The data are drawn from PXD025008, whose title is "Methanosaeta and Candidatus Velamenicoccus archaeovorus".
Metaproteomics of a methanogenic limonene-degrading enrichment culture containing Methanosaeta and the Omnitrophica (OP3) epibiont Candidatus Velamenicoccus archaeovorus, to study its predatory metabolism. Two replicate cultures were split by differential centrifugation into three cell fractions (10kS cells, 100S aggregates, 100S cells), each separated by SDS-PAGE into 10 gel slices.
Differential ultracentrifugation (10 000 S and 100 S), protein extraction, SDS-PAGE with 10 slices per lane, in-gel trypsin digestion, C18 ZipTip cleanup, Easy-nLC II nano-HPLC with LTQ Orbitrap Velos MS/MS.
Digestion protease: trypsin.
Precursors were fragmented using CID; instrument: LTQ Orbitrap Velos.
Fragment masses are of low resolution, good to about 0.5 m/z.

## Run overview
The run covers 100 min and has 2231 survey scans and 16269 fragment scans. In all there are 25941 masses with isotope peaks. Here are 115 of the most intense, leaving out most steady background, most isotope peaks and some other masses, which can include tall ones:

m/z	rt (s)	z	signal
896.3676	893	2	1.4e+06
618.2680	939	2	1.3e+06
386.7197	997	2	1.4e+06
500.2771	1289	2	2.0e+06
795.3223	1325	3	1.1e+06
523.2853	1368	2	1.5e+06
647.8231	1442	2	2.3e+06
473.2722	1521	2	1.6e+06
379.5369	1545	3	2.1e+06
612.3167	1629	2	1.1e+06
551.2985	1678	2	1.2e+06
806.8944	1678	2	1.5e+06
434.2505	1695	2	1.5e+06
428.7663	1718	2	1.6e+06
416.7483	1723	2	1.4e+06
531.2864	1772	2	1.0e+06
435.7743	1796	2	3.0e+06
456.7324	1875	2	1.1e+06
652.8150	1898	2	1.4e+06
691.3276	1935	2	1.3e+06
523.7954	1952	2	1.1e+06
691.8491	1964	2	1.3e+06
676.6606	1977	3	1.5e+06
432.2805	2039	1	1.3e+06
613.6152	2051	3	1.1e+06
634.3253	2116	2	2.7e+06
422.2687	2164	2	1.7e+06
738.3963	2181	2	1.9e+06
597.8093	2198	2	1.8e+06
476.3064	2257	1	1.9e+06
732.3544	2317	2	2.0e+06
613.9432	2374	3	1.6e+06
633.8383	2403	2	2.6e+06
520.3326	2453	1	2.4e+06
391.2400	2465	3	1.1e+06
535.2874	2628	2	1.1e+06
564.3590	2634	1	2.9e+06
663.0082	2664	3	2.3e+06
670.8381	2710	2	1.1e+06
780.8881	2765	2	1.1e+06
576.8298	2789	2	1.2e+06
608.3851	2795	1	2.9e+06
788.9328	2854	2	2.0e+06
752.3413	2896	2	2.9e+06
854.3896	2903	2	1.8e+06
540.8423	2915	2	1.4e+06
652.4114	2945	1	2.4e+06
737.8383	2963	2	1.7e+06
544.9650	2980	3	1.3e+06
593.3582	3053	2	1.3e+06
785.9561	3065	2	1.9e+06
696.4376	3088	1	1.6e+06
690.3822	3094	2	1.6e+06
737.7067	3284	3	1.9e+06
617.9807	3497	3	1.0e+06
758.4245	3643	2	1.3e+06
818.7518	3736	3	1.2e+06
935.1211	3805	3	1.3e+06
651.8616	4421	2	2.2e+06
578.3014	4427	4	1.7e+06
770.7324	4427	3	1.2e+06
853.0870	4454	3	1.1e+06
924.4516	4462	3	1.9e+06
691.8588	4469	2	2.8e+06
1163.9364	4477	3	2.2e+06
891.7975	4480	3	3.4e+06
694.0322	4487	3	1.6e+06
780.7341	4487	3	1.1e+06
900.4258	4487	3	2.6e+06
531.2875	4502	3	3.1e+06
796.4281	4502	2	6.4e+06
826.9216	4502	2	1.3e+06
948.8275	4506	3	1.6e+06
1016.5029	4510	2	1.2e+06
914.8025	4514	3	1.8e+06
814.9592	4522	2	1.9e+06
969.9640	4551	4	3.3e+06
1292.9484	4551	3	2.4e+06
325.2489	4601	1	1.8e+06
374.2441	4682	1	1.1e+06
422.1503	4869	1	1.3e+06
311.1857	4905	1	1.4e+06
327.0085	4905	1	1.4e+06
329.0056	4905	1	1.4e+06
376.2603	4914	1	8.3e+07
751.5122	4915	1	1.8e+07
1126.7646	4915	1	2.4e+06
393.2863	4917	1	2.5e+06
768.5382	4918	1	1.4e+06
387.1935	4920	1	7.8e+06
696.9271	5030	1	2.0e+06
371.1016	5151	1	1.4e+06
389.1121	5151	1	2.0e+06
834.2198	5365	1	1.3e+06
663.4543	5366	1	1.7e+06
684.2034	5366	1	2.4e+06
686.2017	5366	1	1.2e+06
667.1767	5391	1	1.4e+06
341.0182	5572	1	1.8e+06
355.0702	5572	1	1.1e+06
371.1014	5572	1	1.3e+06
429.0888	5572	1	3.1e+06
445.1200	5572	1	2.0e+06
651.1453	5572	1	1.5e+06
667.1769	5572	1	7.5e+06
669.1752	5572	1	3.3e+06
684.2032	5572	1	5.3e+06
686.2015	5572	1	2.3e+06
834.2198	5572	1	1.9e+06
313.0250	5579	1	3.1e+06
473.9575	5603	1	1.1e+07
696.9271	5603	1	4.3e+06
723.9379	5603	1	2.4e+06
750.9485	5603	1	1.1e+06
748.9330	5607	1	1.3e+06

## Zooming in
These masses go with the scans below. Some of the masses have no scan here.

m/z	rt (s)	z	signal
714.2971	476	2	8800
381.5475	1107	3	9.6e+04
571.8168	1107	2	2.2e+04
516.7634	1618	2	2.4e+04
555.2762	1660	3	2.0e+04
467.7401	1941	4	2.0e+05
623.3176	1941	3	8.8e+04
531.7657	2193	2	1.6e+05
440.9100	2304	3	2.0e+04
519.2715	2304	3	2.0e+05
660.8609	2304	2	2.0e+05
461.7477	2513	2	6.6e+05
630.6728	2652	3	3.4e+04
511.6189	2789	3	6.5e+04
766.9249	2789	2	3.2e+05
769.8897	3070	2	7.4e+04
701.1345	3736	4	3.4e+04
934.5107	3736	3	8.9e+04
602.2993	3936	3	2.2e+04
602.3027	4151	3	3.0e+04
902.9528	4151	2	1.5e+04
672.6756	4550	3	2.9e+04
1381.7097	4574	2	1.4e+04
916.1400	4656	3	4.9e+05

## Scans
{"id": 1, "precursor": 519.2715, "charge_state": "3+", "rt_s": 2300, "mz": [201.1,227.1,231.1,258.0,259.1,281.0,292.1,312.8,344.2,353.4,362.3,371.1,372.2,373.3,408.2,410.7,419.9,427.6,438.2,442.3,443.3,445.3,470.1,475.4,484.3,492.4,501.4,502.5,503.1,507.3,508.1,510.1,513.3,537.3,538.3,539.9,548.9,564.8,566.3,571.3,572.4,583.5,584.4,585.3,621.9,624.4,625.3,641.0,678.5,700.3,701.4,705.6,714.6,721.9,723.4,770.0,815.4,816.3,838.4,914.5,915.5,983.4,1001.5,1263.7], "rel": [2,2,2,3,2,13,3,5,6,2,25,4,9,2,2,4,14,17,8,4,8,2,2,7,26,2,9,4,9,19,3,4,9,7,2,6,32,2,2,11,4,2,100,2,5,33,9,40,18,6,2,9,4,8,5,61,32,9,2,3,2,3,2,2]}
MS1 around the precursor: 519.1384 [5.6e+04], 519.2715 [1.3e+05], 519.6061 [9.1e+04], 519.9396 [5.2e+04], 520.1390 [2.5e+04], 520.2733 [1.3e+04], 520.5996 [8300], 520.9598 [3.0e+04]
Fragment matches:
* 438.2 = y3
* 537.3 = y4
* 624.4 = y5
* 312.8 = y5(2+)
* 723.4 = y6
* 362.3 = y6(2+)
* 838.4 = y7
* 419.9 = y7(2+)
* 484.3 = y8(2+)
* 548.9 = y9(2+)
* 584.4 = y10(2+)
* 641.0 = y11(2+)
* 427.6 = y11(3+)
* 714.6 = y12(2+)
* 475.4 = y8-H2O(2+)
* 539.9 = y9-H2O(2+)
* 371.1 = b3-H2O
* 372.2 = b3-NH3
* 442.3 = b4-H2O
* 443.3 = b4-NH3
* 571.3 = b5-H2O
* 700.3 = b6-H2O
* 815.4 = b7-H2O
* 914.5 = b8-H2O
* 501.4 = b9-H2O(2+)
* 705.6 = b12(2+) or y12-H2O(2+)
* 513.3 = prec-H2O(3+)
* 373.3 = b3-NH3 13C
* 538.3 = y4 13C
* 625.3 = y5 13C
* 701.4 = b6-H2O 13C
* 816.3 = b7-H2O 13C
Top candidate: QFIAEEDVSVYKK
Probability correct: 99%

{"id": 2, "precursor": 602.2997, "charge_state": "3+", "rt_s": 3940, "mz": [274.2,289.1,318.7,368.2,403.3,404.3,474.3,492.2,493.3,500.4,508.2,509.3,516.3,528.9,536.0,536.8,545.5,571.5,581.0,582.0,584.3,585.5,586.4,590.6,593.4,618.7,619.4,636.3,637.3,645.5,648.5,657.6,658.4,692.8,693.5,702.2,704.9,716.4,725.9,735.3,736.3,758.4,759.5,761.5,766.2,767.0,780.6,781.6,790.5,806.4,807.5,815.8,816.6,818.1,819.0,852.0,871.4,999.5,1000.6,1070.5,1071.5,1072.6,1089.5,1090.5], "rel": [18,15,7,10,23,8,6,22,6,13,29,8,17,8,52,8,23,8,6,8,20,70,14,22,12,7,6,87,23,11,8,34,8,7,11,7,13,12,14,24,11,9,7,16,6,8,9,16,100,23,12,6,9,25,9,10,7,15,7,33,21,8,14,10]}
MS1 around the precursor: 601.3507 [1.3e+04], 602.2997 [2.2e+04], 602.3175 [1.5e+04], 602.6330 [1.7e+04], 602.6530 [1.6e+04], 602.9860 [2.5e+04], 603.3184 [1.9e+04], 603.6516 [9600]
Fragment matches:
* 508.2 = y4
* 636.3 = y5
* 318.7 = y5(2+)
* 735.3 = y6
* 368.2 = y6(2+)
* 806.4 = y7
* 582.0 = y10(2+)
* 704.9 = y12(2+)
* 761.5 = y13(2+)
* 818.1 = y14(2+)
* 758.4 = b7
* 871.4 = b8
* 999.5 = b9
* 500.4 = b9(2+)
* 1070.5 = b10
* 536.0 = b10(2+)
* 585.5 = b11(2+)
* 780.6 = b14(2+)
* 509.3 = y4 13C
* 637.3 = y5 13C
* 736.3 = y6 13C
* 807.5 = y7 13C
* 1000.6 = b9 13C
* 1071.5 = b10 13C
Top candidate: VALLDMDLQAVQDM(+15.99)AR
Probability correct: 99%

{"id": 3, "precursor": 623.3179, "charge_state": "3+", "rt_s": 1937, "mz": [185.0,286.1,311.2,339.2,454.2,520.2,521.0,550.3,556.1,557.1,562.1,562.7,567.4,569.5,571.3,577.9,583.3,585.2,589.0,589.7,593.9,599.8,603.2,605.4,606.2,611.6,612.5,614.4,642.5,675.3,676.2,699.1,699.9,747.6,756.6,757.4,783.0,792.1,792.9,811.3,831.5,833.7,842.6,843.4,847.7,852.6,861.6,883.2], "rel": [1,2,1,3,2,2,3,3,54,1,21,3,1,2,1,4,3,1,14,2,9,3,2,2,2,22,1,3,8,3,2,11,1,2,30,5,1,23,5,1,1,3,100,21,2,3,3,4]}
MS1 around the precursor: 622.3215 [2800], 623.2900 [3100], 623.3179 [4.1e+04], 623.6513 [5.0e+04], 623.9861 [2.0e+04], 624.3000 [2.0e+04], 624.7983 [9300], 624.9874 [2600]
Fragment matches:
* 577.9 = y10(2+)
* 642.5 = y11(2+)
* 699.1 = y12(2+)
* 756.6 = y13(2+)
* 792.1 = y14(2+)
* 842.6 = y15(2+)
* 562.1 = y15(3+)
* 599.8 = y16(3+)
* 861.6 = b16(2+)
* 556.1 = y15-H2O(3+)
* 339.2 = b4-H2O
* 852.6 = b16-H2O(2+)
Top candidate: ALTADLEDNEEAKHIAK
Probability correct: 99%

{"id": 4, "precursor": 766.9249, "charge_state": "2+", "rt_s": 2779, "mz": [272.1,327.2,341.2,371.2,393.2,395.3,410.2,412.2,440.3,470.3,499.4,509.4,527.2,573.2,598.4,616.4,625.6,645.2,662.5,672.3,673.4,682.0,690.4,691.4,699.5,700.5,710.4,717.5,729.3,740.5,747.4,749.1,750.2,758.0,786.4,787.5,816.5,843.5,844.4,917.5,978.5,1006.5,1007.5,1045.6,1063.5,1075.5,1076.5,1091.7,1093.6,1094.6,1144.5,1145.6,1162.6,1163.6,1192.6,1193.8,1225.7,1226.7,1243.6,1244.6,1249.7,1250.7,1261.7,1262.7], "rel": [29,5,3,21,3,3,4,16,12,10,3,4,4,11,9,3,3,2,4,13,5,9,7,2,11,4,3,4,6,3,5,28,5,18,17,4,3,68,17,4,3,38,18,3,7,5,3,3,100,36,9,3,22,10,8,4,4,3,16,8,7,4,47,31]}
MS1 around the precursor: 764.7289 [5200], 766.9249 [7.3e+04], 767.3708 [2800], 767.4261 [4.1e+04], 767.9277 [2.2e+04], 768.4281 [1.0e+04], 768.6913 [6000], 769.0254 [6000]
Fragment matches:
* 272.1 = y2
* 371.2 = y3
* 470.3 = y4
* 598.4 = y5
* 699.5 = y6
* 786.4 = y7
* 843.5 = y8
* 1006.5 = y9
* 1093.6 = y10
* 1192.6 = y11
* 1249.7 = y12
* 682.0 = y13(2+)
* 710.4 = y14(2+)
* 341.2 = b4
* 440.3 = b5
* 527.2 = b6
* 690.4 = b7
* 747.4 = b8
* 1063.5 = b11
* 1162.6 = b12
* 1261.7 = b13
* 509.4 = b6-H2O
* 672.3 = b7-H2O
* 729.3 = b8-H2O
* 816.5 = b9-H2O
* 917.5 = b10-H2O
* 1045.6 = b11-H2O
* 1144.5 = b12-H2O
* 1243.6 = b13-H2O
* 412.2 = a5
* 499.4 = a6
* 662.5 = a7
* 758.0 = prec-H2O(2+)
* 673.4 = b7-H2O 13C
* 691.4 = b7 13C
* 700.5 = y6 13C
* 787.5 = y7 13C
* 844.4 = y8 13C
* 1007.5 = y9 13C
* 1094.6 = y10 13C
* 1163.6 = b12 13C
* 1193.8 = y11 13C
* 1250.7 = y12 13C
* 1262.7 = b13 13C
Top candidate: LGLGVSYGSTQVVPR
Probability correct: 99%

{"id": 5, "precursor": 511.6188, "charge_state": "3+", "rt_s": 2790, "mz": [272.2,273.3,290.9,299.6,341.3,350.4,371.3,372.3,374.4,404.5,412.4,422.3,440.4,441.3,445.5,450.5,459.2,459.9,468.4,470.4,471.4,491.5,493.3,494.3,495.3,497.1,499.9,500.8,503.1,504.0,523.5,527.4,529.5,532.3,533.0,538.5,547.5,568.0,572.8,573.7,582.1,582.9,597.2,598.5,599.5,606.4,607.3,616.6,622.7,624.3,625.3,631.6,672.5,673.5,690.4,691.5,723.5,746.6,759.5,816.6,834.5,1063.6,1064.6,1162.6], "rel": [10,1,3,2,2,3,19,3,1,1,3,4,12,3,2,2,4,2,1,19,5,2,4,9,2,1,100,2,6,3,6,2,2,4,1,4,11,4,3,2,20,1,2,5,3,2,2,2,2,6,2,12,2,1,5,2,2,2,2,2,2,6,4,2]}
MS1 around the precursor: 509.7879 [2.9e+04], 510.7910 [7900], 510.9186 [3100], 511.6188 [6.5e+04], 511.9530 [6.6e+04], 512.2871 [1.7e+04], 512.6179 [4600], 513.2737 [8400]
The same neutral mass as scan 4, in a different charge state and at about the same time. Recurring here: scan 4's b5, b7, b11, b12, y2, y3, y4 and y5.
Fragment matches:
* 272.2 = y2
* 371.3 = y3
* 470.4 = y4
* 598.5 = y5
* 350.4 = y6(2+)
* 547.5 = y10(2+)
* 440.4 = b5
* 690.4 = b7
* 834.5 = b9
* 1063.6 = b11
* 532.3 = b11(2+)
* 1162.6 = b12
* 582.1 = b12(2+)
* 631.6 = b13(2+)
* 372.3 = y3 13C
* 441.3 = b5 13C
* 471.4 = y4 13C
* 691.5 = b7 13C
* 1064.6 = b11 13C
Top candidate: LGLGVSYGSTQVVPR
Probability correct: 99%

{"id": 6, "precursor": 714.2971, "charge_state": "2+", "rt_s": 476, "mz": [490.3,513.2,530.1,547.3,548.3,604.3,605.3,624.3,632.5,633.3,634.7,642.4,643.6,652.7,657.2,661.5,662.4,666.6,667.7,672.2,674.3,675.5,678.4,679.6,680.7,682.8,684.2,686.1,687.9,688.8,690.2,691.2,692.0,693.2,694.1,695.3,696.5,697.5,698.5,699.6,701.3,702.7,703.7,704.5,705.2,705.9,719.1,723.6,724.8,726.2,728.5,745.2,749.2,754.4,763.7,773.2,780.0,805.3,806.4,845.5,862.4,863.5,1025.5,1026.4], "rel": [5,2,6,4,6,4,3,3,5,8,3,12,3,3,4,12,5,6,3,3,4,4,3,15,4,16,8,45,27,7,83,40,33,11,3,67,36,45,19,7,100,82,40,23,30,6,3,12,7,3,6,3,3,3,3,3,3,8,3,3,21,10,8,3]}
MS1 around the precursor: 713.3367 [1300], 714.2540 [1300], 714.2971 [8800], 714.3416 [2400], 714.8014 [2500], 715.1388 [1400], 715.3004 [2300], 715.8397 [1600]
Fragment matches: none made
Top candidate: unidentified

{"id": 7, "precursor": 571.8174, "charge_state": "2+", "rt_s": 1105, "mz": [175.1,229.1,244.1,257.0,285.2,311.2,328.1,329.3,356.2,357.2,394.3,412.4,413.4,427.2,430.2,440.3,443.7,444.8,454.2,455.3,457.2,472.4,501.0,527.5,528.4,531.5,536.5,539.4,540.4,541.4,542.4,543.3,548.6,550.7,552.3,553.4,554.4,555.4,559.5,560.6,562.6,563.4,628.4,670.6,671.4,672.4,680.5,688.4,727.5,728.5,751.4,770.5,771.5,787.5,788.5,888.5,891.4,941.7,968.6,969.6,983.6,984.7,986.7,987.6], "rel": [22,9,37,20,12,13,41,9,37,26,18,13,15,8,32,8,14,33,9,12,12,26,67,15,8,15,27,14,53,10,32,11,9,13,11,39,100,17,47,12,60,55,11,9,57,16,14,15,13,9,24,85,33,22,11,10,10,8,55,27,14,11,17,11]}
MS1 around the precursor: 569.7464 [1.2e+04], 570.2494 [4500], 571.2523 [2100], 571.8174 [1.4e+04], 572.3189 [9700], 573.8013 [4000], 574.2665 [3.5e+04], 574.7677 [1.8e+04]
Fragment matches:
* 175.1 = y1
* 430.2 = y3
* 559.5 = y4
* 688.4 = y5
* 787.5 = y6
* 394.3 = y6(2+)
* 443.7 = y7(2+)
* 472.4 = y8(2+)
* 501.0 = y9(2+)
* 536.5 = y10(2+)
* 257.0 = b4
* 356.2 = b5
* 455.3 = b6
* 968.6 = b10
* 413.4 = y3-NH3
* 229.1 = a4
* 562.6 = prec-H2O(2+)
* 560.6 = y4 13C
* 788.5 = y6 13C
* 969.6 = b10 13C
Top candidate: AAGGVVEEVRR
Probability correct: 99%

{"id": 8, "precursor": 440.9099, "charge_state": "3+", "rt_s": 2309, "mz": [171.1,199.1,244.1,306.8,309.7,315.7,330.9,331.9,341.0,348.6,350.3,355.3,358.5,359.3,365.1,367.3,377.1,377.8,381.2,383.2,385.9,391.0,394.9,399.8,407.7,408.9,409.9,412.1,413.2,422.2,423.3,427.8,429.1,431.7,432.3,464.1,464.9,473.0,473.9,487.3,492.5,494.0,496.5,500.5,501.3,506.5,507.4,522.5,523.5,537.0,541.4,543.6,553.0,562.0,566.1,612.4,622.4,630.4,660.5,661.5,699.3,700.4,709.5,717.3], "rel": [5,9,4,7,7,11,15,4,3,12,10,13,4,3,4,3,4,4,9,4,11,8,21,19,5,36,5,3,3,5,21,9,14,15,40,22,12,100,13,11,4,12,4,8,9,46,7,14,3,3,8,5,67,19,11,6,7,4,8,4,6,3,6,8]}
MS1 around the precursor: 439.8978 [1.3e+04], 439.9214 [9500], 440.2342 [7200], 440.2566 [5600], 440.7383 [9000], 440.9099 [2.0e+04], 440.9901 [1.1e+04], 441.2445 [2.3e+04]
Fragment matches:
* 365.1 = y3
* 622.4 = y6
* 709.5 = y7
* 355.3 = y7(2+)
* 562.0 = y12(2+)
* 199.1 = b2
* 541.4 = b6
* 612.4 = b7
* 699.3 = b8
* 350.3 = b8(2+)
* 700.4 = b8 13C
Top candidate: VVLTGAASDAAFAK
Probability correct: 99%

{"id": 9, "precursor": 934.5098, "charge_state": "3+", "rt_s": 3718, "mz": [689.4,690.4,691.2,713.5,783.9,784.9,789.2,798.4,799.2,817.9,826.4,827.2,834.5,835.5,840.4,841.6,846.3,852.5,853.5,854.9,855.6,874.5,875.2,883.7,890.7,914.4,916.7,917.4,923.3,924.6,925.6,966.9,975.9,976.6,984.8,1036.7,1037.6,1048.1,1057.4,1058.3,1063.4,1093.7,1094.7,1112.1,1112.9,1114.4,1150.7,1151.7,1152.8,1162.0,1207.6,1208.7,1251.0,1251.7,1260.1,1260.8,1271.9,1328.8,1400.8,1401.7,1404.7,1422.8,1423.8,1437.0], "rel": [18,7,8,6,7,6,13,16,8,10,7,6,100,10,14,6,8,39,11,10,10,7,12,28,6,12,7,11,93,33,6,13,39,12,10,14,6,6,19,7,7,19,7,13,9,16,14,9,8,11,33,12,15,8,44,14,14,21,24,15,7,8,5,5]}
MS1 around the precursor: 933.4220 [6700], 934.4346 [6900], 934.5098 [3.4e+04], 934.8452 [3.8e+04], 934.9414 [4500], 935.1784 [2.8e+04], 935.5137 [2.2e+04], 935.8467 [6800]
Fragment matches:
* 689.4 = y6
* 852.5 = y7
* 923.3 = y8
* 1036.7 = y9
* 1093.7 = y10
* 1150.7 = y11
* 1207.6 = y12
* 1422.8 = y15
* 1112.1 = y22(2+)
* 1162.0 = y23(2+)
* 1260.1 = y25(2+)
* 840.4 = y25(3+)
* 834.5 = b8
* 1437.0 = b14
* 798.4 = b16(2+)
* 826.4 = b17(2+)
* 854.9 = b18(2+)
* 883.7 = b19(2+)
* 975.9 = b21(2+)
* 1057.4 = b22(2+)
* 1114.4 = b23(2+)
* 1271.9 = b26(2+)
* 1404.7 = y15-H2O
* 789.2 = b16-H2O(2+)
* 1048.1 = b22-H2O(2+)
* 984.8 = y20(2+) or b10-H2O
* 690.4 = y6 13C
* 835.5 = b8 13C
* 853.5 = y7 13C
* 1037.6 = y9 13C
* 1094.7 = y10 13C
* 1151.7 = y11 13C
* 1208.7 = y12 13C
* 1423.8 = y15 13C
Top candidate: IGLPVVVRPAYTLGGTGGGIAYNGEELK
Probability correct: 99%

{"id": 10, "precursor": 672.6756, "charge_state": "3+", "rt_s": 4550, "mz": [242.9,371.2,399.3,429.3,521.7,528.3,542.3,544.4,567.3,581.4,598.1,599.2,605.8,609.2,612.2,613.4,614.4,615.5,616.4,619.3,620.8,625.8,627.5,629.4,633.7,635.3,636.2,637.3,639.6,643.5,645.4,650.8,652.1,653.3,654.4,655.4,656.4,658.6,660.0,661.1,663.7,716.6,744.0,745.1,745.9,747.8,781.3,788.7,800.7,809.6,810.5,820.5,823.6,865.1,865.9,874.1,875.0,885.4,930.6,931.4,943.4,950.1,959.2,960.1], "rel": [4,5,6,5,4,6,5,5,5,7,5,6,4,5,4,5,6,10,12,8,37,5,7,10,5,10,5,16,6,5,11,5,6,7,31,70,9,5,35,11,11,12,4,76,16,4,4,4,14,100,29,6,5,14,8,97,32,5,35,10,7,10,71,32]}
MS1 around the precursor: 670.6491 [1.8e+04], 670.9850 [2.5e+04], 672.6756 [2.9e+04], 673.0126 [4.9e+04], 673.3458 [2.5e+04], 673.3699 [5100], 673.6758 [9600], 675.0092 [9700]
Fragment matches:
* 616.4 = y10(2+)
* 660.0 = y11(2+)
* 716.6 = y12(2+)
* 745.1 = y13(2+)
* 809.6 = y14(2+)
* 874.1 = y15(2+)
* 930.6 = y16(2+)
* 620.8 = y16(3+)
* 959.2 = y17(2+)
* 399.3 = b4
* 528.3 = b5
* 629.4 = b17(3+)
* 800.7 = y14-H2O(2+)
* 865.1 = y15-H2O(2+)
* 950.1 = y17-H2O(2+)
* 567.3 = b6-H2O
Top candidate: VGLEEGLSATVSWFRDHI
Probability correct: 95%

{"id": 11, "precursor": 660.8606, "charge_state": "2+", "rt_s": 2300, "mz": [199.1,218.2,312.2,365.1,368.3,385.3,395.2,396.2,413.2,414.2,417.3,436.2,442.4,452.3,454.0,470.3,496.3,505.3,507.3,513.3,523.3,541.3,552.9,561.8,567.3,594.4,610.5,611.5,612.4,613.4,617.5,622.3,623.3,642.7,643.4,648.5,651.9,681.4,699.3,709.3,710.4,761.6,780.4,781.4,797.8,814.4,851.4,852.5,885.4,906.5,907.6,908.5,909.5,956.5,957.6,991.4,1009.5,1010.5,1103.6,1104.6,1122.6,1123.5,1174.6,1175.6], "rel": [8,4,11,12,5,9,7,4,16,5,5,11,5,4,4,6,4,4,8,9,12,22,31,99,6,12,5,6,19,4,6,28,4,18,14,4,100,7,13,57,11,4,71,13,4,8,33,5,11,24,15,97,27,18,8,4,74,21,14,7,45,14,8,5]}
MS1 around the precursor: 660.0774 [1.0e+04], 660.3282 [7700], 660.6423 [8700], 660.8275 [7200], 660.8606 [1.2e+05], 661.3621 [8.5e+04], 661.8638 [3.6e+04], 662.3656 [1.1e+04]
Same neutral mass as scan 8, at another charge and at about the same time. The peaks in common include scan 8's b2, b6, b7, b8, y3, y6, y7 and y12(2+).
Fragment matches:
* 218.2 = y2
* 365.1 = y3
* 436.2 = y4
* 507.3 = y5
* 622.3 = y6
* 709.3 = y7
* 780.4 = y8
* 851.4 = y9
* 908.5 = y10
* 1009.5 = y11
* 505.3 = y11(2+)
* 1122.6 = y12
* 561.8 = y12(2+)
* 611.5 = y13(2+)
* 199.1 = b2
* 312.2 = b3
* 413.2 = b4
* 470.3 = b5
* 541.3 = b6
* 612.4 = b7
* 699.3 = b8
* 814.4 = b9
* 885.4 = b10
* 956.5 = b11
* 1103.6 = b12
* 1174.6 = b13
* 991.4 = y11-H2O
* 496.3 = y11-H2O(2+)
* 552.9 = y12-H2O(2+)
* 395.2 = b4-H2O
* 452.3 = b5-H2O
* 523.3 = b6-H2O
* 594.4 = b7-H2O
* 681.4 = b8-H2O
* 385.3 = a4
* 442.4 = a5
* 513.3 = a6
* 651.9 = prec-H2O(2+)
* 414.2 = b4 13C
* 613.4 = b7 13C
* 623.3 = y6 13C
* 710.4 = y7 13C
* 781.4 = y8 13C
* 852.5 = y9 13C
* 909.5 = y10 13C
* 957.6 = b11 13C
* 1010.5 = y11 13C
* 1123.5 = y12 13C
* 1175.6 = b13 13C
Top candidate: VVLTGAASDAAFAK
Probability correct: 99%

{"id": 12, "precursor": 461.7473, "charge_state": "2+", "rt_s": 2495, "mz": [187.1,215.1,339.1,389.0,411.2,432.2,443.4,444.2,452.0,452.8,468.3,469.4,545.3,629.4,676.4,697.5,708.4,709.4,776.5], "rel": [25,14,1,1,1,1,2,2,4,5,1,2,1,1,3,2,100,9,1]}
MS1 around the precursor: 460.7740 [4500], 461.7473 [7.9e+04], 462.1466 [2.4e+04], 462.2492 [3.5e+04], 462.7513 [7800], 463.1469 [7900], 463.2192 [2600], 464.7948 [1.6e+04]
Fragment matches:
* 708.4 = y6
* 215.1 = b2
* 776.5 = b7
* 187.1 = a2
* 452.8 = prec-H2O(2+)
* 709.4 = y6 13C
Top candidate: TIGDEFIK
Probability correct: 90%

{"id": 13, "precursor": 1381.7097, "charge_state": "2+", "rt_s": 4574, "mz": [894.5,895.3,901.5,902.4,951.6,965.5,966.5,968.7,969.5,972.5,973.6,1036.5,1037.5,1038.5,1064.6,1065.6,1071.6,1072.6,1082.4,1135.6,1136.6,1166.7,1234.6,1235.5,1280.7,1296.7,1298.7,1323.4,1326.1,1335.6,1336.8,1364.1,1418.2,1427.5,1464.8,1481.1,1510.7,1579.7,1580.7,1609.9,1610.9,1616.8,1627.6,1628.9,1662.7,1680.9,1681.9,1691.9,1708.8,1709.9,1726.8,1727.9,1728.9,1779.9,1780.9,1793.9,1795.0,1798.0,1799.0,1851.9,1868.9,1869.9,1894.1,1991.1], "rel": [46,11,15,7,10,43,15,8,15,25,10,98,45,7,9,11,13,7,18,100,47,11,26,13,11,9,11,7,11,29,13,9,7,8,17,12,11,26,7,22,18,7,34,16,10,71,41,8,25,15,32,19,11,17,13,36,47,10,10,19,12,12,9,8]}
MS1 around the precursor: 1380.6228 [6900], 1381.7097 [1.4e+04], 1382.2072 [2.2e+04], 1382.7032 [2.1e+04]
Fragment matches:
* 894.5 = y8
* 965.5 = y9
* 1036.5 = y10
* 1135.6 = y11
* 1234.6 = y12
* 1335.6 = y13
* 1464.8 = y14
* 1579.7 = y15
* 1680.9 = y16
* 1793.9 = y17
* 969.5 = b9
* 1298.7 = b12
* 1726.8 = b16
* 1798.0 = b17
* 1868.9 = b18
* 1323.4 = y25-H2O(2+)
* 951.6 = b9-H2O
* 1064.6 = b10-H2O
* 1065.6 = b10-NH3
* 1166.7 = b11-NH3
* 1280.7 = b12-H2O
* 1510.7 = b14-H2O
* 1609.9 = b15-H2O
* 1779.9 = b17-H2O
* 1851.9 = b18-NH3
* 895.3 = y8 13C
* 966.5 = y9 13C
* 1037.5 = y10 13C
* 1136.6 = y11 13C
* 1235.5 = y12 13C
* 1336.8 = y13 13C
* 1580.7 = y15 13C
* 1610.9 = b15-H2O 13C
* 1681.9 = y16 13C
* 1727.9 = b16 13C
* 1795.0 = y17 13C
* 1799.0 = b17 13C
* 1869.9 = b18 13C
Top candidate: VTLDNIVDVITDETVVAAGEM(+15.99)ITAEK
Probability correct: 90%

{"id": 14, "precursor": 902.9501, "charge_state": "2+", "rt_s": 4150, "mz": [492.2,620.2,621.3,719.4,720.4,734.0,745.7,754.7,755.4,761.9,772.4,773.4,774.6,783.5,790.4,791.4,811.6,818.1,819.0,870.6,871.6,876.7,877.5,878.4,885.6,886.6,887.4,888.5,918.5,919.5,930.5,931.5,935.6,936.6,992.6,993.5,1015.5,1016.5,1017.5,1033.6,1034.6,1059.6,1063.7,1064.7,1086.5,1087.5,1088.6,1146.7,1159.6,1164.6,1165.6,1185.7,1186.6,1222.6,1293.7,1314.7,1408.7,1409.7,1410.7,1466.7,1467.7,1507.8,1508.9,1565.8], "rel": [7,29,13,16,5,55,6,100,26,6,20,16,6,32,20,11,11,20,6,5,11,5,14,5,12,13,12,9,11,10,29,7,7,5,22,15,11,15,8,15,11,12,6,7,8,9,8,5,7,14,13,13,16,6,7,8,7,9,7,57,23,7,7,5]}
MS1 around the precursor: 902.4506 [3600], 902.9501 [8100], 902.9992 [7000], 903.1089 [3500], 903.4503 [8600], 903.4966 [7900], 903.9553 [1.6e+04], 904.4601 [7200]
Fragment matches:
* 492.2 = y4
* 620.2 = y5
* 719.4 = y6
* 790.4 = y7
* 918.5 = y8
* 1146.7 = y10
* 1293.7 = y11
* 1408.7 = y12
* 818.1 = y14(2+)
* 1015.5 = b9
* 1086.5 = b10
* 1185.7 = b11
* 772.4 = y7-H2O
* 621.3 = y5 13C
* 720.4 = y6 13C
* 791.4 = y7 13C
Top candidate: VALLDM(+15.99)DLQAVQDMAR
Probability correct: 95%

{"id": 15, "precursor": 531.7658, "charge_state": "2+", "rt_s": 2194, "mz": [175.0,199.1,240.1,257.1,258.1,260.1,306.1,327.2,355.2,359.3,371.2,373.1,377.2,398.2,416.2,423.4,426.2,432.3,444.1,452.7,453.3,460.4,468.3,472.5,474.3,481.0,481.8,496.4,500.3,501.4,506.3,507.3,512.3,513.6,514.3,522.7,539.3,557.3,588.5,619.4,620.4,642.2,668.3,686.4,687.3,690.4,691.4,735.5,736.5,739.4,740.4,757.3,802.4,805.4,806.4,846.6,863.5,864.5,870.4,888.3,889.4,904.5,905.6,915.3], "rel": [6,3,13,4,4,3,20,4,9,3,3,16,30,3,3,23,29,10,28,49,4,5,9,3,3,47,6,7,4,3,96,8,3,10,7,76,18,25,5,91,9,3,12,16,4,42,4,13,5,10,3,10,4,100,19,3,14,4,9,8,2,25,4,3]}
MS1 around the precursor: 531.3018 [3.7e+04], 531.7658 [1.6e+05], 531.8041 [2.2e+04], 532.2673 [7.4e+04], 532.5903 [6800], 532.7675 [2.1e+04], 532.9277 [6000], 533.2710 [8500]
Fragment matches:
* 175.0 = y1
* 306.1 = y2
* 377.2 = y3
* 506.3 = y4
* 619.4 = y5
* 690.4 = y6
* 805.4 = y7
* 904.5 = y8
* 452.7 = y8(2+)
* 496.4 = y9(2+)
* 258.1 = b3
* 373.1 = b4
* 444.1 = b5
* 557.3 = b6
* 686.4 = b7
* 757.3 = b8
* 888.3 = b9
* 359.3 = y3-H2O
* 240.1 = b3-H2O
* 355.2 = b4-H2O
* 426.2 = b5-H2O
* 539.3 = b6-H2O
* 668.3 = b7-H2O
* 739.4 = b8-H2O
* 870.4 = b9-H2O
* 416.2 = a5
* 522.7 = prec-H2O(2+)
* 507.3 = y4 13C
* 620.4 = y5 13C
* 687.3 = b7 13C
* 691.4 = y6 13C
* 740.4 = b8-H2O 13C
* 806.4 = y7 13C
* 889.4 = b9 13C
* 905.6 = y8 13C
Top candidate: ASVDAIEAMR
Probability correct: 99%

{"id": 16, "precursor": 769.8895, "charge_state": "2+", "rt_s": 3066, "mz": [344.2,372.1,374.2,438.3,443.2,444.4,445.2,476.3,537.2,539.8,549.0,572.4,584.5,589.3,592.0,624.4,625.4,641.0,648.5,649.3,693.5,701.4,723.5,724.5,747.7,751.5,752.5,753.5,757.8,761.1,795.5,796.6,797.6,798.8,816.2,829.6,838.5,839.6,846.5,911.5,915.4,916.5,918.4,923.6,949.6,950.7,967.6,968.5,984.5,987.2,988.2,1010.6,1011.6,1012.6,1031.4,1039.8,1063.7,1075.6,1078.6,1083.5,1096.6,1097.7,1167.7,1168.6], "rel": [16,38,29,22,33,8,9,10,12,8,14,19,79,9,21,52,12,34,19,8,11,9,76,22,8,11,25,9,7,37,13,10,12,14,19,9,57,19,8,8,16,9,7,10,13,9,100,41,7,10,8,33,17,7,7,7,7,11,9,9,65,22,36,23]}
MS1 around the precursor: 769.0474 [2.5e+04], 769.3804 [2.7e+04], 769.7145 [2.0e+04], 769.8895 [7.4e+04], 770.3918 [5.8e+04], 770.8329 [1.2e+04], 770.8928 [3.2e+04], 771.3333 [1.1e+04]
Against scan 1, this peptide measures about 17.03 Da lighter. Shared peaks include scan 1's y3, y5, y6, y7, y9(2+), y10(2+) and y11(2+).
Fragment matches:
* 438.3 = y3
* 624.4 = y5
* 723.5 = y6
* 838.5 = y7
* 967.6 = y8
* 1096.6 = y9
* 549.0 = y9(2+)
* 1167.7 = y10
* 584.5 = y10(2+)
* 641.0 = y11(2+)
* 372.1 = b3
* 443.2 = b4
* 572.4 = b5
* 701.4 = b6
* 816.2 = b7
* 915.4 = b8
* 1078.6 = y9-H2O
* 984.5 = b9-H2O
* 1083.5 = b10-H2O
* 344.2 = a3
* 761.1 = prec-H2O(2+)
* 444.4 = b4 13C
* 625.4 = y5 13C
* 724.5 = y6 13C
* 839.6 = y7 13C
* 916.5 = b8 13C
* 968.5 = y8 13C
* 1097.7 = y9 13C
* 1168.6 = y10 13C
Top candidate: (-17.03)-QFIAEEDVSVYKK
Probability correct: 99%

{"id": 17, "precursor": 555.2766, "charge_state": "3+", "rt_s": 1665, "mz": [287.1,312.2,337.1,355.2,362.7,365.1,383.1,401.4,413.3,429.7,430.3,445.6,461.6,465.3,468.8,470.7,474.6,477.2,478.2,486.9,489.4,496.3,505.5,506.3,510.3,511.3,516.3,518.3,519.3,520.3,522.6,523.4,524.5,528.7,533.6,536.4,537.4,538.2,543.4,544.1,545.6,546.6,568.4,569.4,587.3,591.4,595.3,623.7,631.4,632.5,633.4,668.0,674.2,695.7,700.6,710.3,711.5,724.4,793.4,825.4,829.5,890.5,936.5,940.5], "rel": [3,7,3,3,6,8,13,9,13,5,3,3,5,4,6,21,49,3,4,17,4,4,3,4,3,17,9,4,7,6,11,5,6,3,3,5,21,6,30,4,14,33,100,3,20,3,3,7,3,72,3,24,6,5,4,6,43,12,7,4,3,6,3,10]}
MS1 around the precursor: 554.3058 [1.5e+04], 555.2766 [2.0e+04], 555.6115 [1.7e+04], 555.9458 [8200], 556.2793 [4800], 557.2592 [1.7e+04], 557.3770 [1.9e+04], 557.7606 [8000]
Fragment matches:
* 486.9 = y8(2+)
* 568.4 = y9(2+)
* 632.5 = y10(2+)
* 668.0 = y11(2+)
* 711.5 = y12(2+)
* 474.6 = y12(3+)
* 401.4 = b4
* 516.3 = b9(2+)
* 383.1 = b4-H2O
* 511.3 = b5-H2O
Top candidate: ELSAQYNPKEVEEK
Probability correct: 95%

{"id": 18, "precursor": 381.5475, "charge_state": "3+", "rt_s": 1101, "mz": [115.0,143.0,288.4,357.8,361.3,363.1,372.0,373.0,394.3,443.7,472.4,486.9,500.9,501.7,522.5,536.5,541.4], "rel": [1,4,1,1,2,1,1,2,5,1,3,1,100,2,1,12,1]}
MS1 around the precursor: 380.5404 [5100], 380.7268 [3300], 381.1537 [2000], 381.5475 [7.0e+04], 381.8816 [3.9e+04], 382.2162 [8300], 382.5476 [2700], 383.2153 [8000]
Same neutral mass as scan 7, at another charge and at about the same time. Shared peaks include that scan's y6(2+), y8(2+), y9(2+) and y10(2+).
Fragment matches:
* 394.3 = y6(2+)
* 472.4 = y8(2+)
* 500.9 = y9(2+)
* 536.5 = y10(2+)
* 143.0 = b2
Top candidate: AAGGVVEEVRR
Probability correct: 99%

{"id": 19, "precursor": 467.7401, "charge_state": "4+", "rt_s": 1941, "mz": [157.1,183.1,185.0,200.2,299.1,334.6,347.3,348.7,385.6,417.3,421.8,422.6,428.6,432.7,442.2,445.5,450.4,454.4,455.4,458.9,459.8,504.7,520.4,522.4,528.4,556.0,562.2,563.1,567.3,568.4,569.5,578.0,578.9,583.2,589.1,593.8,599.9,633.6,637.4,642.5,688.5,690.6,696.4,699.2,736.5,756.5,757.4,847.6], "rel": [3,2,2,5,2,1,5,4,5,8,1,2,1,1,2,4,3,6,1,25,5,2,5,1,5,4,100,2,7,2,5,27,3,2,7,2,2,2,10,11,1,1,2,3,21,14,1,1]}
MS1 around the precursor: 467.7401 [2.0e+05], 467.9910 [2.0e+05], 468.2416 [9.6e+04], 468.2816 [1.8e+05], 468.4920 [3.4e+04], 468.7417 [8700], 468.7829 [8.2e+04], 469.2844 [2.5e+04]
The same neutral mass as scan 3, at another charge and at about the same time. Shared peaks include that scan's y10(2+), y11(2+), y13(2+) and y15(3+).
Fragment matches:
* 520.4 = y9(2+)
* 578.0 = y10(2+)
* 642.5 = y11(2+)
* 756.5 = y13(2+)
* 562.2 = y15(3+)
* 185.0 = b2
* 200.2 = y2-H2O
* 450.4 = y4-H2O
* 567.3 = b6-H2O
* 157.1 = a2
* 568.4 = b6-H2O 13C
Top candidate: ALTADLEDNEEAKHIAK
Probability correct: 99%

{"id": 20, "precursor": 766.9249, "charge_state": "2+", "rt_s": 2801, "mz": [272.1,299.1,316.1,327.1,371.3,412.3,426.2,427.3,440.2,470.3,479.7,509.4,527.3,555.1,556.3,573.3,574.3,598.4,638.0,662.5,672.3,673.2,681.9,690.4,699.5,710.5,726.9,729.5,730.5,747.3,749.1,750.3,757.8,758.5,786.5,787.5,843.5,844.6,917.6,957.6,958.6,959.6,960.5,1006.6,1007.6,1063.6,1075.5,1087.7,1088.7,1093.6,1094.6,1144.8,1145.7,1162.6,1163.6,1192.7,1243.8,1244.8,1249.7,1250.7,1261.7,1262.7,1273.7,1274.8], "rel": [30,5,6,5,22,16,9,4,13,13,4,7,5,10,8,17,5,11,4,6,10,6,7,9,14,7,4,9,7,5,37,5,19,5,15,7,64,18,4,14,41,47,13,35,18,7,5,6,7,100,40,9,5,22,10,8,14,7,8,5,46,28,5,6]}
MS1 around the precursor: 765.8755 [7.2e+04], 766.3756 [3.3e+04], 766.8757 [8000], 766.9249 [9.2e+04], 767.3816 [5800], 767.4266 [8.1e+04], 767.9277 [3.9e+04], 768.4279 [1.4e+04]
Same precursor as scan 4 and at about the same time. The peaks in common include scan 4's y7, y8, y9, y10, y11, y12, y13(2+) and y14(2+).
Fragment matches:
* 272.1 = y2
* 371.3 = y3
* 470.3 = y4
* 598.4 = y5
* 699.5 = y6
* 786.5 = y7
* 843.5 = y8
* 1006.6 = y9
* 1093.6 = y10
* 1192.7 = y11
* 1249.7 = y12
* 681.9 = y13(2+)
* 710.5 = y14(2+)
* 440.2 = b5
* 527.3 = b6
* 690.4 = b7
* 1063.6 = b11
* 1162.6 = b12
* 1261.7 = b13
* 1075.5 = y10-H2O
* 509.4 = b6-H2O
* 672.3 = b7-H2O
* 917.6 = b10-H2O
* 412.3 = a5
* 662.5 = a7
* 757.8 = prec-H2O(2+)
* 787.5 = y7 13C
* 844.6 = y8 13C
* 1007.6 = y9 13C
* 1094.6 = y10 13C
* 1163.6 = b12 13C
* 1250.7 = y12 13C
* 1262.7 = b13 13C
Top candidate: LGLGVSYGSTQVVPR
Probability correct: 99%

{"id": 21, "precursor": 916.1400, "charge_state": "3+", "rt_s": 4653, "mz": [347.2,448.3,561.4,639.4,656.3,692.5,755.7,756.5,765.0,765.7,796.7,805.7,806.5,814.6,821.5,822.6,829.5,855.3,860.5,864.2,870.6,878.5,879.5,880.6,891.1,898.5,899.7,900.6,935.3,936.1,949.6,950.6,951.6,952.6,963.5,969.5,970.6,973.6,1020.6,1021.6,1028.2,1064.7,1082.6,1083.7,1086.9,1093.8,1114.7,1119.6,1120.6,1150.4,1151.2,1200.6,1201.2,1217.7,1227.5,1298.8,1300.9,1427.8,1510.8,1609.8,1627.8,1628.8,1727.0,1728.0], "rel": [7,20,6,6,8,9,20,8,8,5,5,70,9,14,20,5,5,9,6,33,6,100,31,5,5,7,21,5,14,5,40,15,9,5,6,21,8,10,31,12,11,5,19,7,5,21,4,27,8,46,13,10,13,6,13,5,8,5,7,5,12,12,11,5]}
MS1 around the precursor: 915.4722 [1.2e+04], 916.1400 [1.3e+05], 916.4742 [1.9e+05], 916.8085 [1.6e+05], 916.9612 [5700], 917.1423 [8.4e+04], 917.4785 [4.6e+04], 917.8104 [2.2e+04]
Against scan 13, this peptide measures about 16.01 Da lighter. Recurring here: that scan's b9, b12 and b16. Shifted by that mass: scan 13's y8 to 878.5, y9 to 949.6, y10 to 1020.6, y11 to 1119.6.
Fragment matches:
* 347.2 = y3
* 448.3 = y4
* 561.4 = y5
* 692.5 = y6
* 821.5 = y7
* 878.5 = y8
* 949.6 = y9
* 1020.6 = y10
* 1119.6 = y11
* 656.3 = b6
* 870.6 = b8
* 969.5 = b9
* 1082.6 = b10
* 1298.8 = b12
* 1427.8 = b13
* 765.0 = b14(2+)
* 1627.8 = b15
* 814.6 = b15(2+)
* 1727.0 = b16
* 864.2 = b16(2+)
* 899.7 = b17(2+)
* 935.3 = b18(2+)
* 963.5 = b19(2+)
* 1028.2 = b20(2+)
* 1150.4 = b22(2+)
* 1300.9 = b25(2+)
* 860.5 = y8-H2O
* 639.4 = b6-NH3
* 1064.7 = b10-H2O
* 1510.8 = b14-H2O
* 1609.8 = b15-H2O
* 805.7 = b15-H2O(2+)
* 855.3 = b16-H2O(2+)
* 1093.8 = b21(2+) or y21-H2O(2+)
* 1200.6 = b23(2+) or y12-H2O
* 822.6 = y7 13C
* 879.5 = y8 13C
* 950.6 = y9 13C
* 970.6 = b9 13C
* 1021.6 = y10 13C
* 1083.7 = b10 13C
* 1120.6 = y11 13C
* 1628.8 = b15 13C
* 1728.0 = b16 13C
Top candidate: VTLDNIVDVITDETVVAAGEMITAEK
Probability correct: 99%

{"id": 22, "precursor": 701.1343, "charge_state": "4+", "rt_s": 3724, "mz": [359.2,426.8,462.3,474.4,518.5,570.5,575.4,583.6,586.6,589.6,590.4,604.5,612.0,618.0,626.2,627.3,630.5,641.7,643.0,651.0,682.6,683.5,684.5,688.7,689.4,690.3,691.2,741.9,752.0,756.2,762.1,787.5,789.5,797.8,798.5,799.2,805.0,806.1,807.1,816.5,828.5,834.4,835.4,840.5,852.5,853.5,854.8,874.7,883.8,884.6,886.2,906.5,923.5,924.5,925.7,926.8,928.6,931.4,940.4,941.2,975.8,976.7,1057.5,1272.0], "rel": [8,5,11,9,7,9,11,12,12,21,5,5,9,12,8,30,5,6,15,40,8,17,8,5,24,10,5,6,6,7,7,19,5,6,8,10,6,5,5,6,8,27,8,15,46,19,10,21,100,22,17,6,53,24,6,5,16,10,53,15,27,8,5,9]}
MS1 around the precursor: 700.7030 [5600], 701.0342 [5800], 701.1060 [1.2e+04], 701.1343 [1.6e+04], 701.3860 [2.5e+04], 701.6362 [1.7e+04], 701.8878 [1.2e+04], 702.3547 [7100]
The same neutral mass as scan 9, at another charge and at about the same time. The peaks in common include scan 9's b19(2+), b21(2+), b26(2+), y6, y7, y8 and y25(3+).
Fragment matches:
* 575.4 = y5
* 689.4 = y6
* 852.5 = y7
* 426.8 = y7(2+)
* 923.5 = y8
* 604.5 = y12(2+)
* 683.5 = y14(2+)
* 741.9 = y22(3+)
* 840.5 = y25(3+)
* 583.6 = b11(2+)
* 883.8 = b19(2+)
* 940.4 = b20(2+)
* 975.8 = b21(2+)
* 1272.0 = b26(2+)
* 906.5 = y8-NH3
* 816.5 = b8-H2O
* 874.7 = b19-H2O(2+)
* 462.3 = b5-H2O or y8(2+)
* 690.3 = y6 13C
* 853.5 = y7 13C
* 924.5 = y8 13C
Top candidate: IGLPVVVRPAYTLGGTGGGIAYNGEELK
Probability correct: 99%

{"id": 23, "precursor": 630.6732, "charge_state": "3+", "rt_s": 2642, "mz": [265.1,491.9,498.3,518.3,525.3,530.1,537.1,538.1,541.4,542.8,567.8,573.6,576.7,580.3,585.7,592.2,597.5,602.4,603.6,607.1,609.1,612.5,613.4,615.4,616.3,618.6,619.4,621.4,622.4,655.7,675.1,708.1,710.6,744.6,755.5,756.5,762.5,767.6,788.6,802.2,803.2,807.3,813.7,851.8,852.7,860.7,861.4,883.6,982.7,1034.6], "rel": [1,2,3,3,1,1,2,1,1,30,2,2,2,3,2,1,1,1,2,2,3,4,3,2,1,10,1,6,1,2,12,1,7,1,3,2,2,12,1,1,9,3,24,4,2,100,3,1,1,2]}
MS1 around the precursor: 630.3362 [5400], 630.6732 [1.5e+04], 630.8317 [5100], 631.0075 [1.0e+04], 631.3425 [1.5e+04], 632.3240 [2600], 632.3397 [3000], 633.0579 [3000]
Fragment matches:
* 580.3 = y4
* 807.3 = y6
* 518.3 = y8(2+)
* 567.8 = y9(2+)
* 618.6 = y10(2+)
* 675.1 = y11(2+)
* 710.6 = y12(2+)
* 767.6 = y13(2+)
* 803.2 = y14(2+)
* 860.7 = y15(2+)
Top candidate: AVDANAITVNNKVYELR
Probability correct: 99%

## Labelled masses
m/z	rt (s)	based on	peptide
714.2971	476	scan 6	unknown
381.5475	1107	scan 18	AAGGVVEEVRR
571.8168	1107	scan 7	AAGGVVEEVRR
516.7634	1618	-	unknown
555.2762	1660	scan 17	ELSAQYNPKEVEEK
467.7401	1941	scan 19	ALTADLEDNEEAKHIAK
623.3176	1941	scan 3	ALTADLEDNEEAKHIAK
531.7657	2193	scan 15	ASVDAIEAMR
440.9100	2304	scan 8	VVLTGAASDAAFAK
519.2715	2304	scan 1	QFIAEEDVSVYKK
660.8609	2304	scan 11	VVLTGAASDAAFAK
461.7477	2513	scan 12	TIGDEFIK
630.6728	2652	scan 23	AVDANAITVNNKVYELR
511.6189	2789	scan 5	LGLGVSYGSTQVVPR
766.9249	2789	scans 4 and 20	LGLGVSYGSTQVVPR
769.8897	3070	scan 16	(-17.03)-QFIAEEDVSVYKK
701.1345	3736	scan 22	IGLPVVVRPAYTLGGTGGGIAYNGEELK
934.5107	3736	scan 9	IGLPVVVRPAYTLGGTGGGIAYNGEELK
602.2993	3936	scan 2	VALLDMDLQAVQDM(+15.99)AR
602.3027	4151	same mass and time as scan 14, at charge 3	VALLDM(+15.99)DLQAVQDMAR
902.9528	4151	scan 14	VALLDM(+15.99)DLQAVQDMAR
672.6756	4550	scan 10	VGLEEGLSATVSWFRDHI
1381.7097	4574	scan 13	VTLDNIVDVITDETVVAAGEM(+15.99)ITAEK
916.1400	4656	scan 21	VTLDNIVDVITDETVVAAGEMITAEK